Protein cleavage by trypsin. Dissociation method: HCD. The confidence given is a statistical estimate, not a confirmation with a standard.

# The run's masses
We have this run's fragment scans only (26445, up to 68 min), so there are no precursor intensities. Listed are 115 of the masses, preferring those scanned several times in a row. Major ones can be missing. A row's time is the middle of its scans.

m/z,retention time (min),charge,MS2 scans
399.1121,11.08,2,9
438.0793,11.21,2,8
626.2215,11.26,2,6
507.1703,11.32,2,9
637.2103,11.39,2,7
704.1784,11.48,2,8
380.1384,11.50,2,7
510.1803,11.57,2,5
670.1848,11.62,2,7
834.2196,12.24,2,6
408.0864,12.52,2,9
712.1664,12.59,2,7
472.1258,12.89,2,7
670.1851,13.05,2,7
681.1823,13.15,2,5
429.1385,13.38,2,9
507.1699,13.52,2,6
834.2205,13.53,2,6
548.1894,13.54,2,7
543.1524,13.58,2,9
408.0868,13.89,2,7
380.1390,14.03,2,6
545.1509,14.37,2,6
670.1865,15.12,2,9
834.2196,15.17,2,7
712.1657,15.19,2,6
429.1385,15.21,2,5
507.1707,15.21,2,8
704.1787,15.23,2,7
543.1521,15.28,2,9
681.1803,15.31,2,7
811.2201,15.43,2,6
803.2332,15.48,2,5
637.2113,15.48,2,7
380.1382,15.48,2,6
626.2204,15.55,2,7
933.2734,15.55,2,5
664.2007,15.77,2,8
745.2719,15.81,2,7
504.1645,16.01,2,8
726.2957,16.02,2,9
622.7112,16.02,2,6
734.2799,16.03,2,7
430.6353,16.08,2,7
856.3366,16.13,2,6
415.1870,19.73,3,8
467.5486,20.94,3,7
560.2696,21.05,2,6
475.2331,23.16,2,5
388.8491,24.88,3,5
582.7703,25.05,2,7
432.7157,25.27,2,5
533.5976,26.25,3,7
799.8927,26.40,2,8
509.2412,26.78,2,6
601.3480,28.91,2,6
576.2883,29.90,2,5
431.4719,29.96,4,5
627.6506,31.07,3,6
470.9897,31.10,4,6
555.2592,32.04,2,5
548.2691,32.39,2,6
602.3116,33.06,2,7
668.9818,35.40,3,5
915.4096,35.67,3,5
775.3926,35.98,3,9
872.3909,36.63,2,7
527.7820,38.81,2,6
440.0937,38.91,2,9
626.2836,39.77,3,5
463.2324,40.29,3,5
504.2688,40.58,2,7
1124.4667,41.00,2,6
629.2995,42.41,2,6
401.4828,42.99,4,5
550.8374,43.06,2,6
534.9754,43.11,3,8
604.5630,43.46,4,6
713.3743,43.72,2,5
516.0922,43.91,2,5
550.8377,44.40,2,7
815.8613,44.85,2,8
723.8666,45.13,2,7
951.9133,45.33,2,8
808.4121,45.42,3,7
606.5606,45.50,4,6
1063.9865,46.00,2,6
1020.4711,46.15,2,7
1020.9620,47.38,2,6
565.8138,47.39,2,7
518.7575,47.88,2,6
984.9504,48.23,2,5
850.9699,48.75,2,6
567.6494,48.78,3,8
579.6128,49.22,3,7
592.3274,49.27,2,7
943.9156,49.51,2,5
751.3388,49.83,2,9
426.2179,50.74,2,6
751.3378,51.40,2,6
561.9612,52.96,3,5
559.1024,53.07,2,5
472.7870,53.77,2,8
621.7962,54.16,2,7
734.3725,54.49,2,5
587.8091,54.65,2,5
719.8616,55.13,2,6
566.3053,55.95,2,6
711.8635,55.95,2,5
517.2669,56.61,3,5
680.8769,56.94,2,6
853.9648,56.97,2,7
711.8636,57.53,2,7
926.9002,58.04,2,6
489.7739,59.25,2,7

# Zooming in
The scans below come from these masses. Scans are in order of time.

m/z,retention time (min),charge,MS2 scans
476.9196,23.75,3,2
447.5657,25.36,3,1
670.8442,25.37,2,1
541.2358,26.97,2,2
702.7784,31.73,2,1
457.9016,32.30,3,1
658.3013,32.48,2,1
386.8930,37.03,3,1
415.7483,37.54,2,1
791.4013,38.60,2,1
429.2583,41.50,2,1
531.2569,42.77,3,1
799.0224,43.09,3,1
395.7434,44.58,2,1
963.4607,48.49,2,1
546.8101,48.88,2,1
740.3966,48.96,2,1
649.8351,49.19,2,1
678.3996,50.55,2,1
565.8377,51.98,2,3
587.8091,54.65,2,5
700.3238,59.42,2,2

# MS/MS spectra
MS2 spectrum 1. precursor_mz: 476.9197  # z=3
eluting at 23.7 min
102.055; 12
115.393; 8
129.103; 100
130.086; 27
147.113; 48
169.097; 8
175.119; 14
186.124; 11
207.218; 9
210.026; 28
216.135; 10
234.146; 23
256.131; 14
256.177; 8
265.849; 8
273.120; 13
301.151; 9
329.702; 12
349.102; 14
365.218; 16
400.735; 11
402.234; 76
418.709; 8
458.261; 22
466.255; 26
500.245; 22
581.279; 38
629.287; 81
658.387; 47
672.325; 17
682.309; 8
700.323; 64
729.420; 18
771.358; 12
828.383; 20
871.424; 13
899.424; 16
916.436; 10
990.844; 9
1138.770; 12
Candidates:
* VRDEEAAGAKPASK (firm, 99%)
Marked peaks: 102.055 is imm(E), 129.103 is y1-H2O, 130.086 is y1-NH3, 147.113 is y1, 169.097 is internal PA, 216.135 is y2-H2O, 234.146 is y2, 256.131 is internal PAS, 256.177 is b2, 329.702 is y7++, 365.218 is y8++, 400.735 is y9++, 402.234 is y4, 500.245 is b4, 629.287 is b5, 658.387 is y7, 682.309 is b6-H2O, 700.323 is b6, 729.420 is y8, 771.358 is b7, 828.383 is b8, 871.424 is a9, 899.424 is b9

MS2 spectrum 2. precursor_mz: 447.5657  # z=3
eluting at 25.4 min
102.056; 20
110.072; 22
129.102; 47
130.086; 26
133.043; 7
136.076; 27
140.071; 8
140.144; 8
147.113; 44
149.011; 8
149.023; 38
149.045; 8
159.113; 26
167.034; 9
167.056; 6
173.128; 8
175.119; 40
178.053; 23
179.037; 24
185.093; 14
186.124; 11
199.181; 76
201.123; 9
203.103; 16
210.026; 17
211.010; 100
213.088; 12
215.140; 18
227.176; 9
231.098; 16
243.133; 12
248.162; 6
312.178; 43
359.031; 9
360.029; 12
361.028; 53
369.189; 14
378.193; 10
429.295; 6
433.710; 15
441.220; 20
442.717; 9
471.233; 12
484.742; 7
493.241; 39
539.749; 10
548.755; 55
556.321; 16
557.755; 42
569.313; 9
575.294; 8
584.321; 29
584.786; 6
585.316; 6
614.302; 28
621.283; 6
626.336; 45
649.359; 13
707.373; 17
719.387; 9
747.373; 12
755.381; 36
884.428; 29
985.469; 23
Candidates:
* LLETEEGKEHR (firm, 99%)
Marked peaks: 102.056 is imm(E), 110.072 is imm(H), 175.119 is y1, 186.124 is internal GK, 199.181 is a2, 203.103 is internal ET-CO, 213.088 is internal ET-H2O, 215.140 is internal LE-CO, 227.176 is b2, 231.098 is internal ET, 243.133 is internal LE, 312.178 is y2, 369.189 is y6-H2O++, 378.193 is y6++, 433.710 is y7-H2O++, 441.220 is y3, 442.717 is y7++, 493.241 is y8++, 548.755 is y9-H2O++, 557.755 is y9++, 569.313 is y4, 614.302 is y10++, 626.336 is y5, 755.381 is y6, 884.428 is y7, 985.469 is y8

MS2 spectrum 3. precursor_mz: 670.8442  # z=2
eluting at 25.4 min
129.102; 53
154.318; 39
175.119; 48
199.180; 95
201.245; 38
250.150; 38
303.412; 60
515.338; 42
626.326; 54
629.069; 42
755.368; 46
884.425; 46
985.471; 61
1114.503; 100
The same neutral mass as scan 2, in a different charge state and at about the same time. Shared peaks include that scan's y1, y5, y6, y7 and y8.
Candidates:
* LLETEEGKEHR (firm, 99%)
Marked peaks: 175.119 is y1, 199.180 is a2, 626.326 is y5, 755.368 is y6, 884.425 is y7, 985.471 is y8, 1114.503 is y9

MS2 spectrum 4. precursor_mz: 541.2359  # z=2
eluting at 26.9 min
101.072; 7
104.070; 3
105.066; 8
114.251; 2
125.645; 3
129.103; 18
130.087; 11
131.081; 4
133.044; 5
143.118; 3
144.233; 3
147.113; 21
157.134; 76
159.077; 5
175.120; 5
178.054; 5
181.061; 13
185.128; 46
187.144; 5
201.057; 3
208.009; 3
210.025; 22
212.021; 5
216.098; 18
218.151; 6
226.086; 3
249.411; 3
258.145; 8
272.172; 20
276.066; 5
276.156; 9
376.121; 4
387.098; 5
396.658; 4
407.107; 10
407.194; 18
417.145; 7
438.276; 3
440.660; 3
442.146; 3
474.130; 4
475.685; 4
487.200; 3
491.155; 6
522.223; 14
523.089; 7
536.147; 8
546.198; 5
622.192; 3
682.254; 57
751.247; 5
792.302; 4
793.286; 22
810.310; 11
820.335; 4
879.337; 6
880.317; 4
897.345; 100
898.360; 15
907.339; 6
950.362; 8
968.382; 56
Candidates:
* LASQC(cam)DMEK (firm, 99%)
Marked peaks: 101.072 is imm(Q), 129.103 is y1-H2O, 130.087 is y1-NH3, 131.081 is internal AS-CO, 133.044 is imm(C(cam)), 147.113 is y1, 157.134 is a2, 159.077 is internal AS, 185.128 is b2, 216.098 is internal SQ, 258.145 is y2-H2O, 276.066 is internal C(cam)D, 276.156 is y2, 396.658 is y6-H2O++, 407.107 is internal C(cam)DM, 407.194 is y3, 440.660 is y7-NH3++, 475.685 is y8-H2O++, 491.155 is internal SQC(cam)D, 522.223 is y4, 536.147 is internal C(cam)DME, 682.254 is y5, 792.302 is y6-H2O, 793.286 is y6-NH3, 810.310 is y6, 879.337 is y7-H2O, 880.317 is y7-NH3, 897.345 is y7, 950.362 is y8-H2O, 968.382 is y8

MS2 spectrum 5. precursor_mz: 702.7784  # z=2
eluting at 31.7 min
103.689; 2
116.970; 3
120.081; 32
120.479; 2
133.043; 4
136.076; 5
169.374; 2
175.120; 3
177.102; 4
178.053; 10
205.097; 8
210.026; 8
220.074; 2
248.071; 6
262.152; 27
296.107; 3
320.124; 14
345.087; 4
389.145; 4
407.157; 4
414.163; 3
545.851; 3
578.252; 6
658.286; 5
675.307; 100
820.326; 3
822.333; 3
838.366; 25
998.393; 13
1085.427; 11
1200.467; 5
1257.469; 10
Candidates:
* FGDSC(cam)YPSNDSR (firm, 99%)
Marked peaks: 120.081 is imm(F), 133.043 is imm(C(cam)), 136.076 is imm(Y), 175.120 is y1, 177.102 is a2, 205.097 is b2, 220.074 is internal SC(cam)-CO, 248.071 is internal SC(cam), 262.152 is y2, 320.124 is b3, 389.145 is b4-H2O, 407.157 is b4, 414.163 is internal PSND, 578.252 is y5, 658.286 is y6-NH3, 675.307 is y6, 838.366 is y7, 998.393 is y8, 1085.427 is y9, 1200.467 is y10, 1257.469 is y11

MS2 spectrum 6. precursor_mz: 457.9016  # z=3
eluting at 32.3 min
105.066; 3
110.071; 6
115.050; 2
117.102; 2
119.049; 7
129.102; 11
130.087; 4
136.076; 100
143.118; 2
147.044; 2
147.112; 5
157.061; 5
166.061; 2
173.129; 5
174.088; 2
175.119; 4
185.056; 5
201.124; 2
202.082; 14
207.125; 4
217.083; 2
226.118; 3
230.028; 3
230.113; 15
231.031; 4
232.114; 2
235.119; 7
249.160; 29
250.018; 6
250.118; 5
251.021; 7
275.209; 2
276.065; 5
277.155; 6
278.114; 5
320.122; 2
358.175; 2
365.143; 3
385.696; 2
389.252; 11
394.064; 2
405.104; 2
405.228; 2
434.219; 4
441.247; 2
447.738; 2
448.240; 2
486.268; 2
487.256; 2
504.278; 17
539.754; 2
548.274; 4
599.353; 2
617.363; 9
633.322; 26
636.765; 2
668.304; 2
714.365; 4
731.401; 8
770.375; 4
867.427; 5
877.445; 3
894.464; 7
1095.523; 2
Candidates:
* YLSNYNLN(deam)NKK (good, 95%)
Marked peaks: 129.102 is y1-H2O, 130.087 is y1-NH3, 136.076 is imm(Y), 147.112 is y1, 173.129 is internal LS-CO, 174.088 is internal SN-CO, 201.124 is internal LS, 202.082 is internal SN, 249.160 is a2, 250.118 is internal NY-CO, 275.209 is y2, 277.155 is b2, 278.114 is internal NY, 365.143 is internal SNY, 389.252 is y3, 447.738 is y7++, 486.268 is y4-H2O, 487.256 is y4-NH3, 504.278 is y4, 539.754 is y9-NH3++, 548.274 is y9++, 617.363 is y5, 714.365 is y6-NH3, 731.401 is y6, 877.445 is y7-NH3, 894.464 is y7, 1095.523 is y9

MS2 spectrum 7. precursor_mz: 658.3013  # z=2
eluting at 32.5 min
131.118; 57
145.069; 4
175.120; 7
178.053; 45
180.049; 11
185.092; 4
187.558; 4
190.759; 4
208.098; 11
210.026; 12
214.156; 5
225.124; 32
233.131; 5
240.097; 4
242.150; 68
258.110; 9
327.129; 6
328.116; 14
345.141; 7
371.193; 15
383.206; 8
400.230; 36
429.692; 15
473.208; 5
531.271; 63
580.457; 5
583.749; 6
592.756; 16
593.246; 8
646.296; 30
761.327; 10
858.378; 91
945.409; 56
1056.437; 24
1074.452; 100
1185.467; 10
Candidates:
* LQESPDDMPAGR (firm, 99%)
Marked peaks: 175.120 is y1, 185.092 is internal SP, 214.156 is a2, 225.124 is b2-NH3, 240.097 is internal QE-H2O, 242.150 is b2, 258.110 is internal QE, 327.129 is internal QES-H2O, 328.116 is internal PDD, 345.141 is internal QES, 371.193 is b3, 383.206 is y4-NH3, 400.230 is y4, 429.692 is y8++, 473.208 is y9++, 531.271 is y5, 592.756 is y11-H2O++, 593.246 is y11-NH3++, 646.296 is y6, 761.327 is y7, 858.378 is y8, 945.409 is y9, 1056.437 is y10-H2O, 1074.452 is y10

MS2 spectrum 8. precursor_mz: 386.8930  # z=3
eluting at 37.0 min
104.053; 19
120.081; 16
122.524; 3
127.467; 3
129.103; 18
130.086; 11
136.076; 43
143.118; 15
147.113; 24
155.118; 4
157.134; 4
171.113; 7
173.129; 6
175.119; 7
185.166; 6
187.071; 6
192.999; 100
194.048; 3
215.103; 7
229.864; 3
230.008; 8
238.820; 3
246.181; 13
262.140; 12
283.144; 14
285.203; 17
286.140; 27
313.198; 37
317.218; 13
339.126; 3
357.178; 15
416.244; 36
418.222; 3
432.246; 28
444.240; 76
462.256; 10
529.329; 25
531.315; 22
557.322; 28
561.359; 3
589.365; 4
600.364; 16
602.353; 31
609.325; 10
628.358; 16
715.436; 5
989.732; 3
Candidates:
* RGVMLAVDAVK (firm, 99%)
Marked peaks: 104.053 is imm(M), 129.103 is y1-H2O, 130.086 is y1-NH3, 143.118 is internal AV-CO, 147.113 is y1, 171.113 is internal AV, 187.071 is internal DA, 215.103 is internal VD, 246.181 is y2, 285.203 is a3, 286.140 is internal AVD, 313.198 is b3, 317.218 is y3, 357.178 is internal AVDA, 416.244 is a4, 432.246 is y4, 444.240 is b4, 529.329 is a5, 531.315 is y5, 557.322 is b5, 600.364 is a6, 602.353 is y6, 628.358 is b6, 715.436 is y7

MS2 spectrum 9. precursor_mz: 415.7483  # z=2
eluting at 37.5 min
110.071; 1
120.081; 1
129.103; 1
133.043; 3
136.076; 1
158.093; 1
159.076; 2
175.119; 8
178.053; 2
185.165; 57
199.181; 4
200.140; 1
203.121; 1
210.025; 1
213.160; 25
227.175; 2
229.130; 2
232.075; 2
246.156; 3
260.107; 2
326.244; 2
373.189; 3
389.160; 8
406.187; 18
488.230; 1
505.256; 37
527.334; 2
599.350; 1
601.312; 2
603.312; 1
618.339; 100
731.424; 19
Candidates:
* VLLVC(cam)AR (firm, 99%)
Marked peaks: 133.043 is imm(C(cam)), 158.093 is y1-NH3, 175.119 is y1, 185.165 is a2, 199.181 is internal LL-CO, 213.160 is b2, 227.175 is internal LL, 229.130 is y2-NH3, 232.075 is internal C(cam)A, 246.156 is y2, 260.107 is internal VC(cam), 326.244 is b3, 373.189 is internal LVC(cam), 389.160 is y3-NH3, 406.187 is y3, 488.230 is y4-NH3, 505.256 is y4, 601.312 is y5-NH3, 618.339 is y5, 731.424 is y6

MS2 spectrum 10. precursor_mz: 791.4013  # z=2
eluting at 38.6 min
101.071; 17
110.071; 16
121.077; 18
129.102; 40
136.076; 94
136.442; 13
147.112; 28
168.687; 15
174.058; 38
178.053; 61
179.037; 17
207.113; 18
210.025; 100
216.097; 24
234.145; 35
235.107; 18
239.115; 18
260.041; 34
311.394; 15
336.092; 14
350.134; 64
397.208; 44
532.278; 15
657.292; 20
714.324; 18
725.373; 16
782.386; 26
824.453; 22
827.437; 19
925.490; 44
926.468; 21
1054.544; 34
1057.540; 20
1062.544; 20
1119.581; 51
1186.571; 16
Candidates:
* YADIGHTVSLQYSK (firm, 99%)
Marked peaks: 101.071 is imm(Q), 110.071 is imm(H), 129.102 is y1-H2O, 136.076 is imm(Y), 147.112 is y1, 207.113 is a2, 234.145 is y2, 235.107 is b2, 239.115 is internal HT, 350.134 is b3, 397.208 is y3, 657.292 is b6, 725.373 is y6, 782.386 is parent-H2O++, 824.453 is y7, 925.490 is y8, 1057.540 is b10, 1062.544 is y9, 1119.581 is y10

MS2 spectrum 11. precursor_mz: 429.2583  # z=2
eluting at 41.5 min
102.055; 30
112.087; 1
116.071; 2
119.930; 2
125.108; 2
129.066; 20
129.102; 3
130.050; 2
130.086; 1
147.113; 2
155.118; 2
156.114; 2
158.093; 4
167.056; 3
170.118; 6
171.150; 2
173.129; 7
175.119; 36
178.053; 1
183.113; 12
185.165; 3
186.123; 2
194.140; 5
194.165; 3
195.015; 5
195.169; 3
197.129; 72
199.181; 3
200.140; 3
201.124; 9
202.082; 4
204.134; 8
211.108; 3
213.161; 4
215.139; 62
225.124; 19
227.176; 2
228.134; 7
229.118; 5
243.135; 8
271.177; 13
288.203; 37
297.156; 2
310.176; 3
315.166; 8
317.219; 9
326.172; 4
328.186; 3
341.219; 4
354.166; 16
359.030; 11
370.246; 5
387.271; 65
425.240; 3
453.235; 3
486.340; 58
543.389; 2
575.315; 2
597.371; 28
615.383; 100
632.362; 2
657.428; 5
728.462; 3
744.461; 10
Candidates:
* EIEVVLR (firm, 99%)
Marked peaks: 102.055 is a1, 112.087 is imm(R-NH3), 158.093 is y1-NH3, 175.119 is y1, 185.165 is internal VL-CO, 201.124 is internal EV-CO, 211.108 is internal EV-H2O, 213.161 is internal VL, 215.139 is a2, 225.124 is b2-H2O, 229.118 is internal EV, 243.135 is b2, 271.177 is y2-NH3, 288.203 is y2, 310.176 is internal EVV-H2O, 328.186 is internal EVV, 354.166 is b3-H2O, 370.246 is y3-NH3, 387.271 is y3, 453.235 is b4-H2O, 486.340 is y4, 597.371 is y5-H2O, 615.383 is y5, 728.462 is y6

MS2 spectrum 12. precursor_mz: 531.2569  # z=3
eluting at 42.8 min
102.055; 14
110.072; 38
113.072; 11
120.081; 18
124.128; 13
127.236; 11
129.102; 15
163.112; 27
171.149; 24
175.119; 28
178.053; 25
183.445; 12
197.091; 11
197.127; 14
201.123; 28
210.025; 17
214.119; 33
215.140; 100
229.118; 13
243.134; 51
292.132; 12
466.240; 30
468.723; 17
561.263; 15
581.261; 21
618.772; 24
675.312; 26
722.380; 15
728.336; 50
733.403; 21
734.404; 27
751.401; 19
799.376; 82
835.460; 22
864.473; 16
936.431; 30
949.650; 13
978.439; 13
Candidates:
* LEIDANHAFDQYR (firm, 99%)
Marked peaks: 102.055 is imm(E), 110.072 is imm(H), 120.081 is imm(F), 175.119 is y1, 201.123 is internal ID-CO, 215.140 is a2, 229.118 is internal ID, 243.134 is b2, 466.240 is y3, 468.723 is y7++, 561.263 is y9++, 581.261 is y4, 618.772 is y10++, 675.312 is y11++, 728.336 is y5, 799.376 is y6, 936.431 is y7

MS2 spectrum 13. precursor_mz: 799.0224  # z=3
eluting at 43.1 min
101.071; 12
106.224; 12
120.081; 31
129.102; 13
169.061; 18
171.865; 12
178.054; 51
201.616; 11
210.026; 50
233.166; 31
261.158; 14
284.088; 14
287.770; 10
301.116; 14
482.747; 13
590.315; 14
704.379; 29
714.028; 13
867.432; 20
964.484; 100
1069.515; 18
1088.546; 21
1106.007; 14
Candidates:
* GQDYGQGHWEC(cam)LPYNQSSLR (good, 90%)
Marked peaks: 101.071 is imm(Q), 169.061 is b2-NH3, 284.088 is b3-NH3, 301.116 is b3, 482.747 is y8++, 590.315 is y5, 704.379 is y6, 867.432 is y7, 964.484 is y8

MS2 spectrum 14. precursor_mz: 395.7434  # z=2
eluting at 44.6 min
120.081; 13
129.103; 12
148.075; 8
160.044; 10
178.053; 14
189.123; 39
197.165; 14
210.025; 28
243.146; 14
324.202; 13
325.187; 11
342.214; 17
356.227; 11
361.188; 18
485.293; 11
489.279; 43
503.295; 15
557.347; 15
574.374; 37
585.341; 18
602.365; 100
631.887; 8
Candidates:
* KNVFIIG (good, 95%)
Marked peaks: 120.081 is imm(F), 189.123 is y2, 243.146 is b2, 324.202 is b3-H2O, 325.187 is b3-NH3, 342.214 is b3, 361.188 is internal NVF, 489.279 is b4, 574.374 is a5, 585.341 is b5-NH3, 602.365 is b5

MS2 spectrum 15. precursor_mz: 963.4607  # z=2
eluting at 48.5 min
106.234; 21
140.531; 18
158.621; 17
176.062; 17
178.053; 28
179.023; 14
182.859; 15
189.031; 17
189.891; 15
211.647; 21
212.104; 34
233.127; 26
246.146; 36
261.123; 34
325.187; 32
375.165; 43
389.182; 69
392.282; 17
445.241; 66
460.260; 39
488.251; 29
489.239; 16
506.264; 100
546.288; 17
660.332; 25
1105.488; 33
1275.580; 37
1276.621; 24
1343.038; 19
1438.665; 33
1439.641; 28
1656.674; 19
Candidates:
* YPNIYGIGDC(cam)INTPNSK (firm, 99%)
Marked peaks: 233.127 is a2, 261.123 is b2, 325.187 is internal PNI, 375.165 is b3, 445.241 is y4, 488.251 is b4, 546.288 is y5, 660.332 is y6, 1105.488 is y10, 1438.665 is y13

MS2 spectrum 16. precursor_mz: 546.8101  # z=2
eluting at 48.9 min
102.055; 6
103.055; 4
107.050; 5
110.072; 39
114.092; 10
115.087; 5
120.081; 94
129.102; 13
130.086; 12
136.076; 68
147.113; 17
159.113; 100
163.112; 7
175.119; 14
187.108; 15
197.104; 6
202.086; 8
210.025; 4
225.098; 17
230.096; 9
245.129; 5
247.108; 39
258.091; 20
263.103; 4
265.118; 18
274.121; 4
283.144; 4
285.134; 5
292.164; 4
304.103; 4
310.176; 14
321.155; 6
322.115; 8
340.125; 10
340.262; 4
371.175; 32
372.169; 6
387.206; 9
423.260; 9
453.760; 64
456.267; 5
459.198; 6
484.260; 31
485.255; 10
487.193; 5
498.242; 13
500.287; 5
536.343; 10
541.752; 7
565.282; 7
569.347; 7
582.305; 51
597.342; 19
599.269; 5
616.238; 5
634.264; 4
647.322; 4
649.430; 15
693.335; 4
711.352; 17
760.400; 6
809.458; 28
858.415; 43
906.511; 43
Candidates:
* SVPC(cam)LLLYK (firm, 99%)
Marked peaks: 129.102 is y1-H2O, 130.086 is y1-NH3, 136.076 is imm(Y), 147.113 is y1, 159.113 is a2, 187.108 is b2, 292.164 is y2-H2O, 310.176 is y2, 340.262 is internal LLL, 371.175 is internal PC(cam)L, 387.206 is internal C(cam)LL, 423.260 is y3, 453.760 is y7++, 484.260 is internal PC(cam)LL, 500.287 is internal C(cam)LLL, 536.343 is y4, 597.342 is internal PC(cam)LLL, 649.430 is y5, 760.400 is internal PC(cam)LLLY, 809.458 is y6, 906.511 is y7

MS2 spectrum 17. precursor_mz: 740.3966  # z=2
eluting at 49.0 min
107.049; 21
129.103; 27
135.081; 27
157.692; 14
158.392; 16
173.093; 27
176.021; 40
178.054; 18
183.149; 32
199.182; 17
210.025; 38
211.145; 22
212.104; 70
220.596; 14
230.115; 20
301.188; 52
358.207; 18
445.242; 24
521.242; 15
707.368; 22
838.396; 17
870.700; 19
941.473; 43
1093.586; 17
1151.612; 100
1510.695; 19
Candidates:
* ATGVPISFYVSPNK (firm, 99%)
Marked peaks: 129.103 is y1-H2O, 173.093 is b2, 183.149 is internal PI-CO, 211.145 is internal PI, 212.104 is b3-H2O, 230.115 is b3, 358.207 is y3, 445.242 is y4, 707.368 is y6, 941.473 is y8, 1151.612 is y10

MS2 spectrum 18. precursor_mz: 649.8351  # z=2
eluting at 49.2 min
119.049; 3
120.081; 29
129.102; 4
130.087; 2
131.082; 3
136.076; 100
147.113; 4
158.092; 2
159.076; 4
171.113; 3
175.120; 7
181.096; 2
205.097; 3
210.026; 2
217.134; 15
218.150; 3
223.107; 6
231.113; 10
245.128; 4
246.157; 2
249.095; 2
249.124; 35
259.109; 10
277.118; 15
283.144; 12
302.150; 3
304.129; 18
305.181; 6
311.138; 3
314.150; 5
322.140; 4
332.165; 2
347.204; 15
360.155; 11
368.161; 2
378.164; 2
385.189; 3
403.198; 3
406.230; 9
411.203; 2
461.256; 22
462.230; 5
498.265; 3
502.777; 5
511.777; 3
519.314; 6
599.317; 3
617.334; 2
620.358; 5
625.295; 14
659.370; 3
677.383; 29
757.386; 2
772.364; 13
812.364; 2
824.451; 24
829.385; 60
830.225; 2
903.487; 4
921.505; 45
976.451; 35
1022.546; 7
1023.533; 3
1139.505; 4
Candidates:
* EFTPFGTITSAK (firm, 99%)
Marked peaks: 120.081 is imm(F), 129.102 is y1-H2O, 130.087 is y1-NH3, 147.113 is y1, 205.097 is internal FG, 217.134 is internal PF-CO, 218.150 is y2, 245.128 is internal PF, 249.124 is a2, 259.109 is b2-H2O, 277.118 is b2, 302.150 is internal PFG, 305.181 is y3, 360.155 is b3-H2O, 378.164 is b3, 403.198 is internal TPFG, 406.230 is y4, 461.256 is y9++, 502.777 is y10-H2O++, 511.777 is y10++, 519.314 is y5, 617.334 is internal PFGTIT, 620.358 is y6, 659.370 is y7-H2O, 677.383 is y7, 824.451 is y8, 903.487 is y9-H2O, 921.505 is y9, 1022.546 is y10
Apparently also in the isolation window: ASYFGFYDTAR (2+, m/z 649.30): 159.076 is b2, 175.120 is y1, 246.157 is y2, 322.140 is b3, 347.204 is y3, 462.230 is y4, 625.295 is y5, 772.364 is y6, 829.385 is y7, 976.451 is y8

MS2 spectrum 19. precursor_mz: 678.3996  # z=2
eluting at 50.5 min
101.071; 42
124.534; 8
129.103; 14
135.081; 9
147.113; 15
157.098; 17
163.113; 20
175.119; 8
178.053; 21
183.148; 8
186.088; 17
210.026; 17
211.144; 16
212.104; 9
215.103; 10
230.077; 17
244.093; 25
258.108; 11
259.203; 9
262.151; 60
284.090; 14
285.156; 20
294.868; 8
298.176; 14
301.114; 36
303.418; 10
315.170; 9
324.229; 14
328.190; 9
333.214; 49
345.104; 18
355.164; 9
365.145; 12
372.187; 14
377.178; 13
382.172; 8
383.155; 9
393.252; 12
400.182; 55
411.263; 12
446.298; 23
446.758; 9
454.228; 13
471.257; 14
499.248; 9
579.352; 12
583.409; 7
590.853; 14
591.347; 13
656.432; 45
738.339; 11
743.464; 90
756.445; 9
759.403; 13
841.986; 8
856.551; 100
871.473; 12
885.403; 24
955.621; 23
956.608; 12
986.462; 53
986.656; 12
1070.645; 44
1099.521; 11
Candidates: unknown

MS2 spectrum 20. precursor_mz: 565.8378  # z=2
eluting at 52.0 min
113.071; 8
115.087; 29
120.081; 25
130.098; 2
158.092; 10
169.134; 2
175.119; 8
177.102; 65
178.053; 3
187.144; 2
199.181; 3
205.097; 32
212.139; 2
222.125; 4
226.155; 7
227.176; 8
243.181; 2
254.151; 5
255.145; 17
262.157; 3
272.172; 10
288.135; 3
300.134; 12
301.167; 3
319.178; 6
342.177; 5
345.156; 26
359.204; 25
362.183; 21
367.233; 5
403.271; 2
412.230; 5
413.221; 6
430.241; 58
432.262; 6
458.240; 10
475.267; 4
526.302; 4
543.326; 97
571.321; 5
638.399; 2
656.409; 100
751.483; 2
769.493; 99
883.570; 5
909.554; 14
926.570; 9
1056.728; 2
Candidates:
* GFR(cit)LLLASPR (good, 90%)
Marked peaks: 120.081 is imm(F), 158.092 is y1-NH3, 175.119 is y1, 177.102 is a2, 199.181 is internal LL-CO, 205.097 is b2, 227.176 is internal LL, 255.145 is y2-NH3, 272.172 is y2, 342.177 is y3-NH3, 345.156 is b3-NH3, 359.204 is y3, 362.183 is b3, 412.230 is y4-H2O, 430.241 is y4, 458.240 is b4-NH3, 475.267 is b4, 526.302 is y5-NH3, 543.326 is y5, 571.321 is b5-NH3, 638.399 is y6-H2O, 656.409 is y6, 751.483 is y7-H2O, 769.493 is y7, 909.554 is y8-NH3, 926.570 is y8

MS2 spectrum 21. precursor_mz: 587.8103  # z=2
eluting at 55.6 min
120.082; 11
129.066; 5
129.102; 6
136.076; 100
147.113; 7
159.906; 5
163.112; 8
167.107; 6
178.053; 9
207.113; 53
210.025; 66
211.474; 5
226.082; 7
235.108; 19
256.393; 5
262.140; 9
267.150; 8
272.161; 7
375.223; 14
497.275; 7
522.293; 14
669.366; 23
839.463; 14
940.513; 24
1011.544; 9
Candidates:
* YATGIFFLDK (firm, 99%)
Marked peaks: 120.082 is imm(F), 129.102 is y1-H2O, 136.076 is imm(Y), 147.113 is y1, 207.113 is a2, 235.108 is b2, 262.140 is y2, 272.161 is internal TGI, 375.223 is y3, 497.275 is y9-H2O++, 522.293 is y4, 669.366 is y5, 839.463 is y7, 940.513 is y8, 1011.544 is y9

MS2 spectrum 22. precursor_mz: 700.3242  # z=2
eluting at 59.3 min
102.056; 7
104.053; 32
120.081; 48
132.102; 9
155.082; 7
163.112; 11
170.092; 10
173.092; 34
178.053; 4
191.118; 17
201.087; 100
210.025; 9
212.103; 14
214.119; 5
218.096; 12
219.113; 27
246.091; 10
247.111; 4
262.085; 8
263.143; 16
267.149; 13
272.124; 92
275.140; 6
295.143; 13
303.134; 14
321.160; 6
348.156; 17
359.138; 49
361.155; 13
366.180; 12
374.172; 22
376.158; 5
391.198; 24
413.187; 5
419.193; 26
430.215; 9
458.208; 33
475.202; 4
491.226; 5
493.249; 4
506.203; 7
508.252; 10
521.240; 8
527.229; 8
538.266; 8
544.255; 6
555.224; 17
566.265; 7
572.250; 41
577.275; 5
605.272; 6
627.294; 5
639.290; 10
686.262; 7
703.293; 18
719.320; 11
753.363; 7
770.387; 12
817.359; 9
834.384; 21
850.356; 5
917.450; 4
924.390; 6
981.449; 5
Candidates:
* AEAFFPNM(ox)VNML (firm, 99%)
Marked peaks: 102.056 is imm(E), 104.053 is imm(M), 120.081 is imm(F), 132.102 is y1, 173.092 is a2, 191.118 is internal AF-CO, 201.087 is b2, 212.103 is internal PN, 214.119 is internal VN, 218.096 is internal NM-CO, 219.113 is internal AF, 246.091 is internal NM, 247.111 is internal M(ox)V, 262.085 is internal NM(ox), 263.143 is y2, 267.149 is internal FF-CO, 272.124 is b3, 295.143 is internal FF, 348.156 is internal EAF, 359.138 is internal PNM(ox), 361.155 is internal NM(ox)V, 366.180 is internal AFF, 391.198 is a4, 419.193 is b4, 458.208 is internal PNM(ox)V, 506.203 is internal FPNM(ox), 538.266 is a5, 566.265 is b5, 572.250 is internal PNM(ox)VN, 703.293 is internal PNM(ox)VNM, 770.387 is y7-CH4SO, 817.359 is y7-NH3, 834.384 is y7, 917.450 is y8-CH4SO, 924.390 is b8, 981.449 is y8

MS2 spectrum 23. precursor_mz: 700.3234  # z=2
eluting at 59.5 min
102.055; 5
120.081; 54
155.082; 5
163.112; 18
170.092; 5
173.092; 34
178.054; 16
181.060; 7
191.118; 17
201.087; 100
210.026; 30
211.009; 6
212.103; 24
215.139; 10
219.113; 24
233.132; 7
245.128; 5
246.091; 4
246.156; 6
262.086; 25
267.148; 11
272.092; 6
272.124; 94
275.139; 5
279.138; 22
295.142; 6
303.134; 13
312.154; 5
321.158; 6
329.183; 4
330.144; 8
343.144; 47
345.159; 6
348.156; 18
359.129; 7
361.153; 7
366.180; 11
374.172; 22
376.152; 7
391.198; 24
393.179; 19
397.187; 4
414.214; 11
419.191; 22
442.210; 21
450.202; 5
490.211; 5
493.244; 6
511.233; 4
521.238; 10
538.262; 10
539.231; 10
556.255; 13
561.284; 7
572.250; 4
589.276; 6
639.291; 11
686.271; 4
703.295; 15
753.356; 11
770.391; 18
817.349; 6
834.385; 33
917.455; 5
Same precursor as scan 22 and at about the same time. A modification may sit on another residue here, which would move the fragments between the two sites. Recurring here: scan 22's b2, b3, b4 and y7.
Candidates:
* AEAFFPNMVNM(ox)L (firm, 99%)
Marked peaks: 102.055 is imm(E), 120.081 is imm(F), 173.092 is a2, 201.087 is b2, 215.139 is y2-CH4SO, 272.124 is b3, 279.138 is y2, 329.183 is y3-CH4SO, 330.144 is internal EAF-H2O, 343.144 is internal PNM, 345.159 is internal NMV, 348.156 is internal EAF, 361.153 is internal VNM(ox), 366.180 is internal AFF, 376.152 is y3-NH3, 391.198 is a4, 393.179 is y3, 419.191 is b4, 442.210 is internal PNMV, 490.211 is internal FPNM, 556.255 is internal PNMVN, 703.295 is internal PNMVNM(ox), 770.391 is y7-CH4SO, 834.385 is y7, 917.455 is y8-CH4SO

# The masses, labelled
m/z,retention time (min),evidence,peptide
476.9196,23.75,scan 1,VRDEEAAGAKPASK
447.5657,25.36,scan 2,LLETEEGKEHR
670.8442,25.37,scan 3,LLETEEGKEHR
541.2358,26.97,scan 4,LASQC(cam)DMEK
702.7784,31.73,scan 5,FGDSC(cam)YPSNDSR
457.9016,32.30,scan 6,YLSNYNLN(deam)NKK
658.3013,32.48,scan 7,LQESPDDMPAGR
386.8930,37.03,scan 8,RGVMLAVDAVK
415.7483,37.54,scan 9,VLLVC(cam)AR
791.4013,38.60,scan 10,YADIGHTVSLQYSK
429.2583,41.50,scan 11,EIEVVLR
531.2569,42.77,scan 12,LEIDANHAFDQYR
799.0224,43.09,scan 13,GQDYGQGHWEC(cam)LPYNQSSLR
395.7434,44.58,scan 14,KNVFIIG
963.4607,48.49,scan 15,YPNIYGIGDC(cam)INTPNSK
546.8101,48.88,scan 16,SVPC(cam)LLLYK
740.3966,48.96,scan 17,ATGVPISFYVSPNK
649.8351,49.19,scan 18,EFTPFGTITSAK
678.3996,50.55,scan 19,no label
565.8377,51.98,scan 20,GFR(cit)LLLASPR
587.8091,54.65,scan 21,YATGIFFLDK
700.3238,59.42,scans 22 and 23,AEAFFPNMVNM(ox)L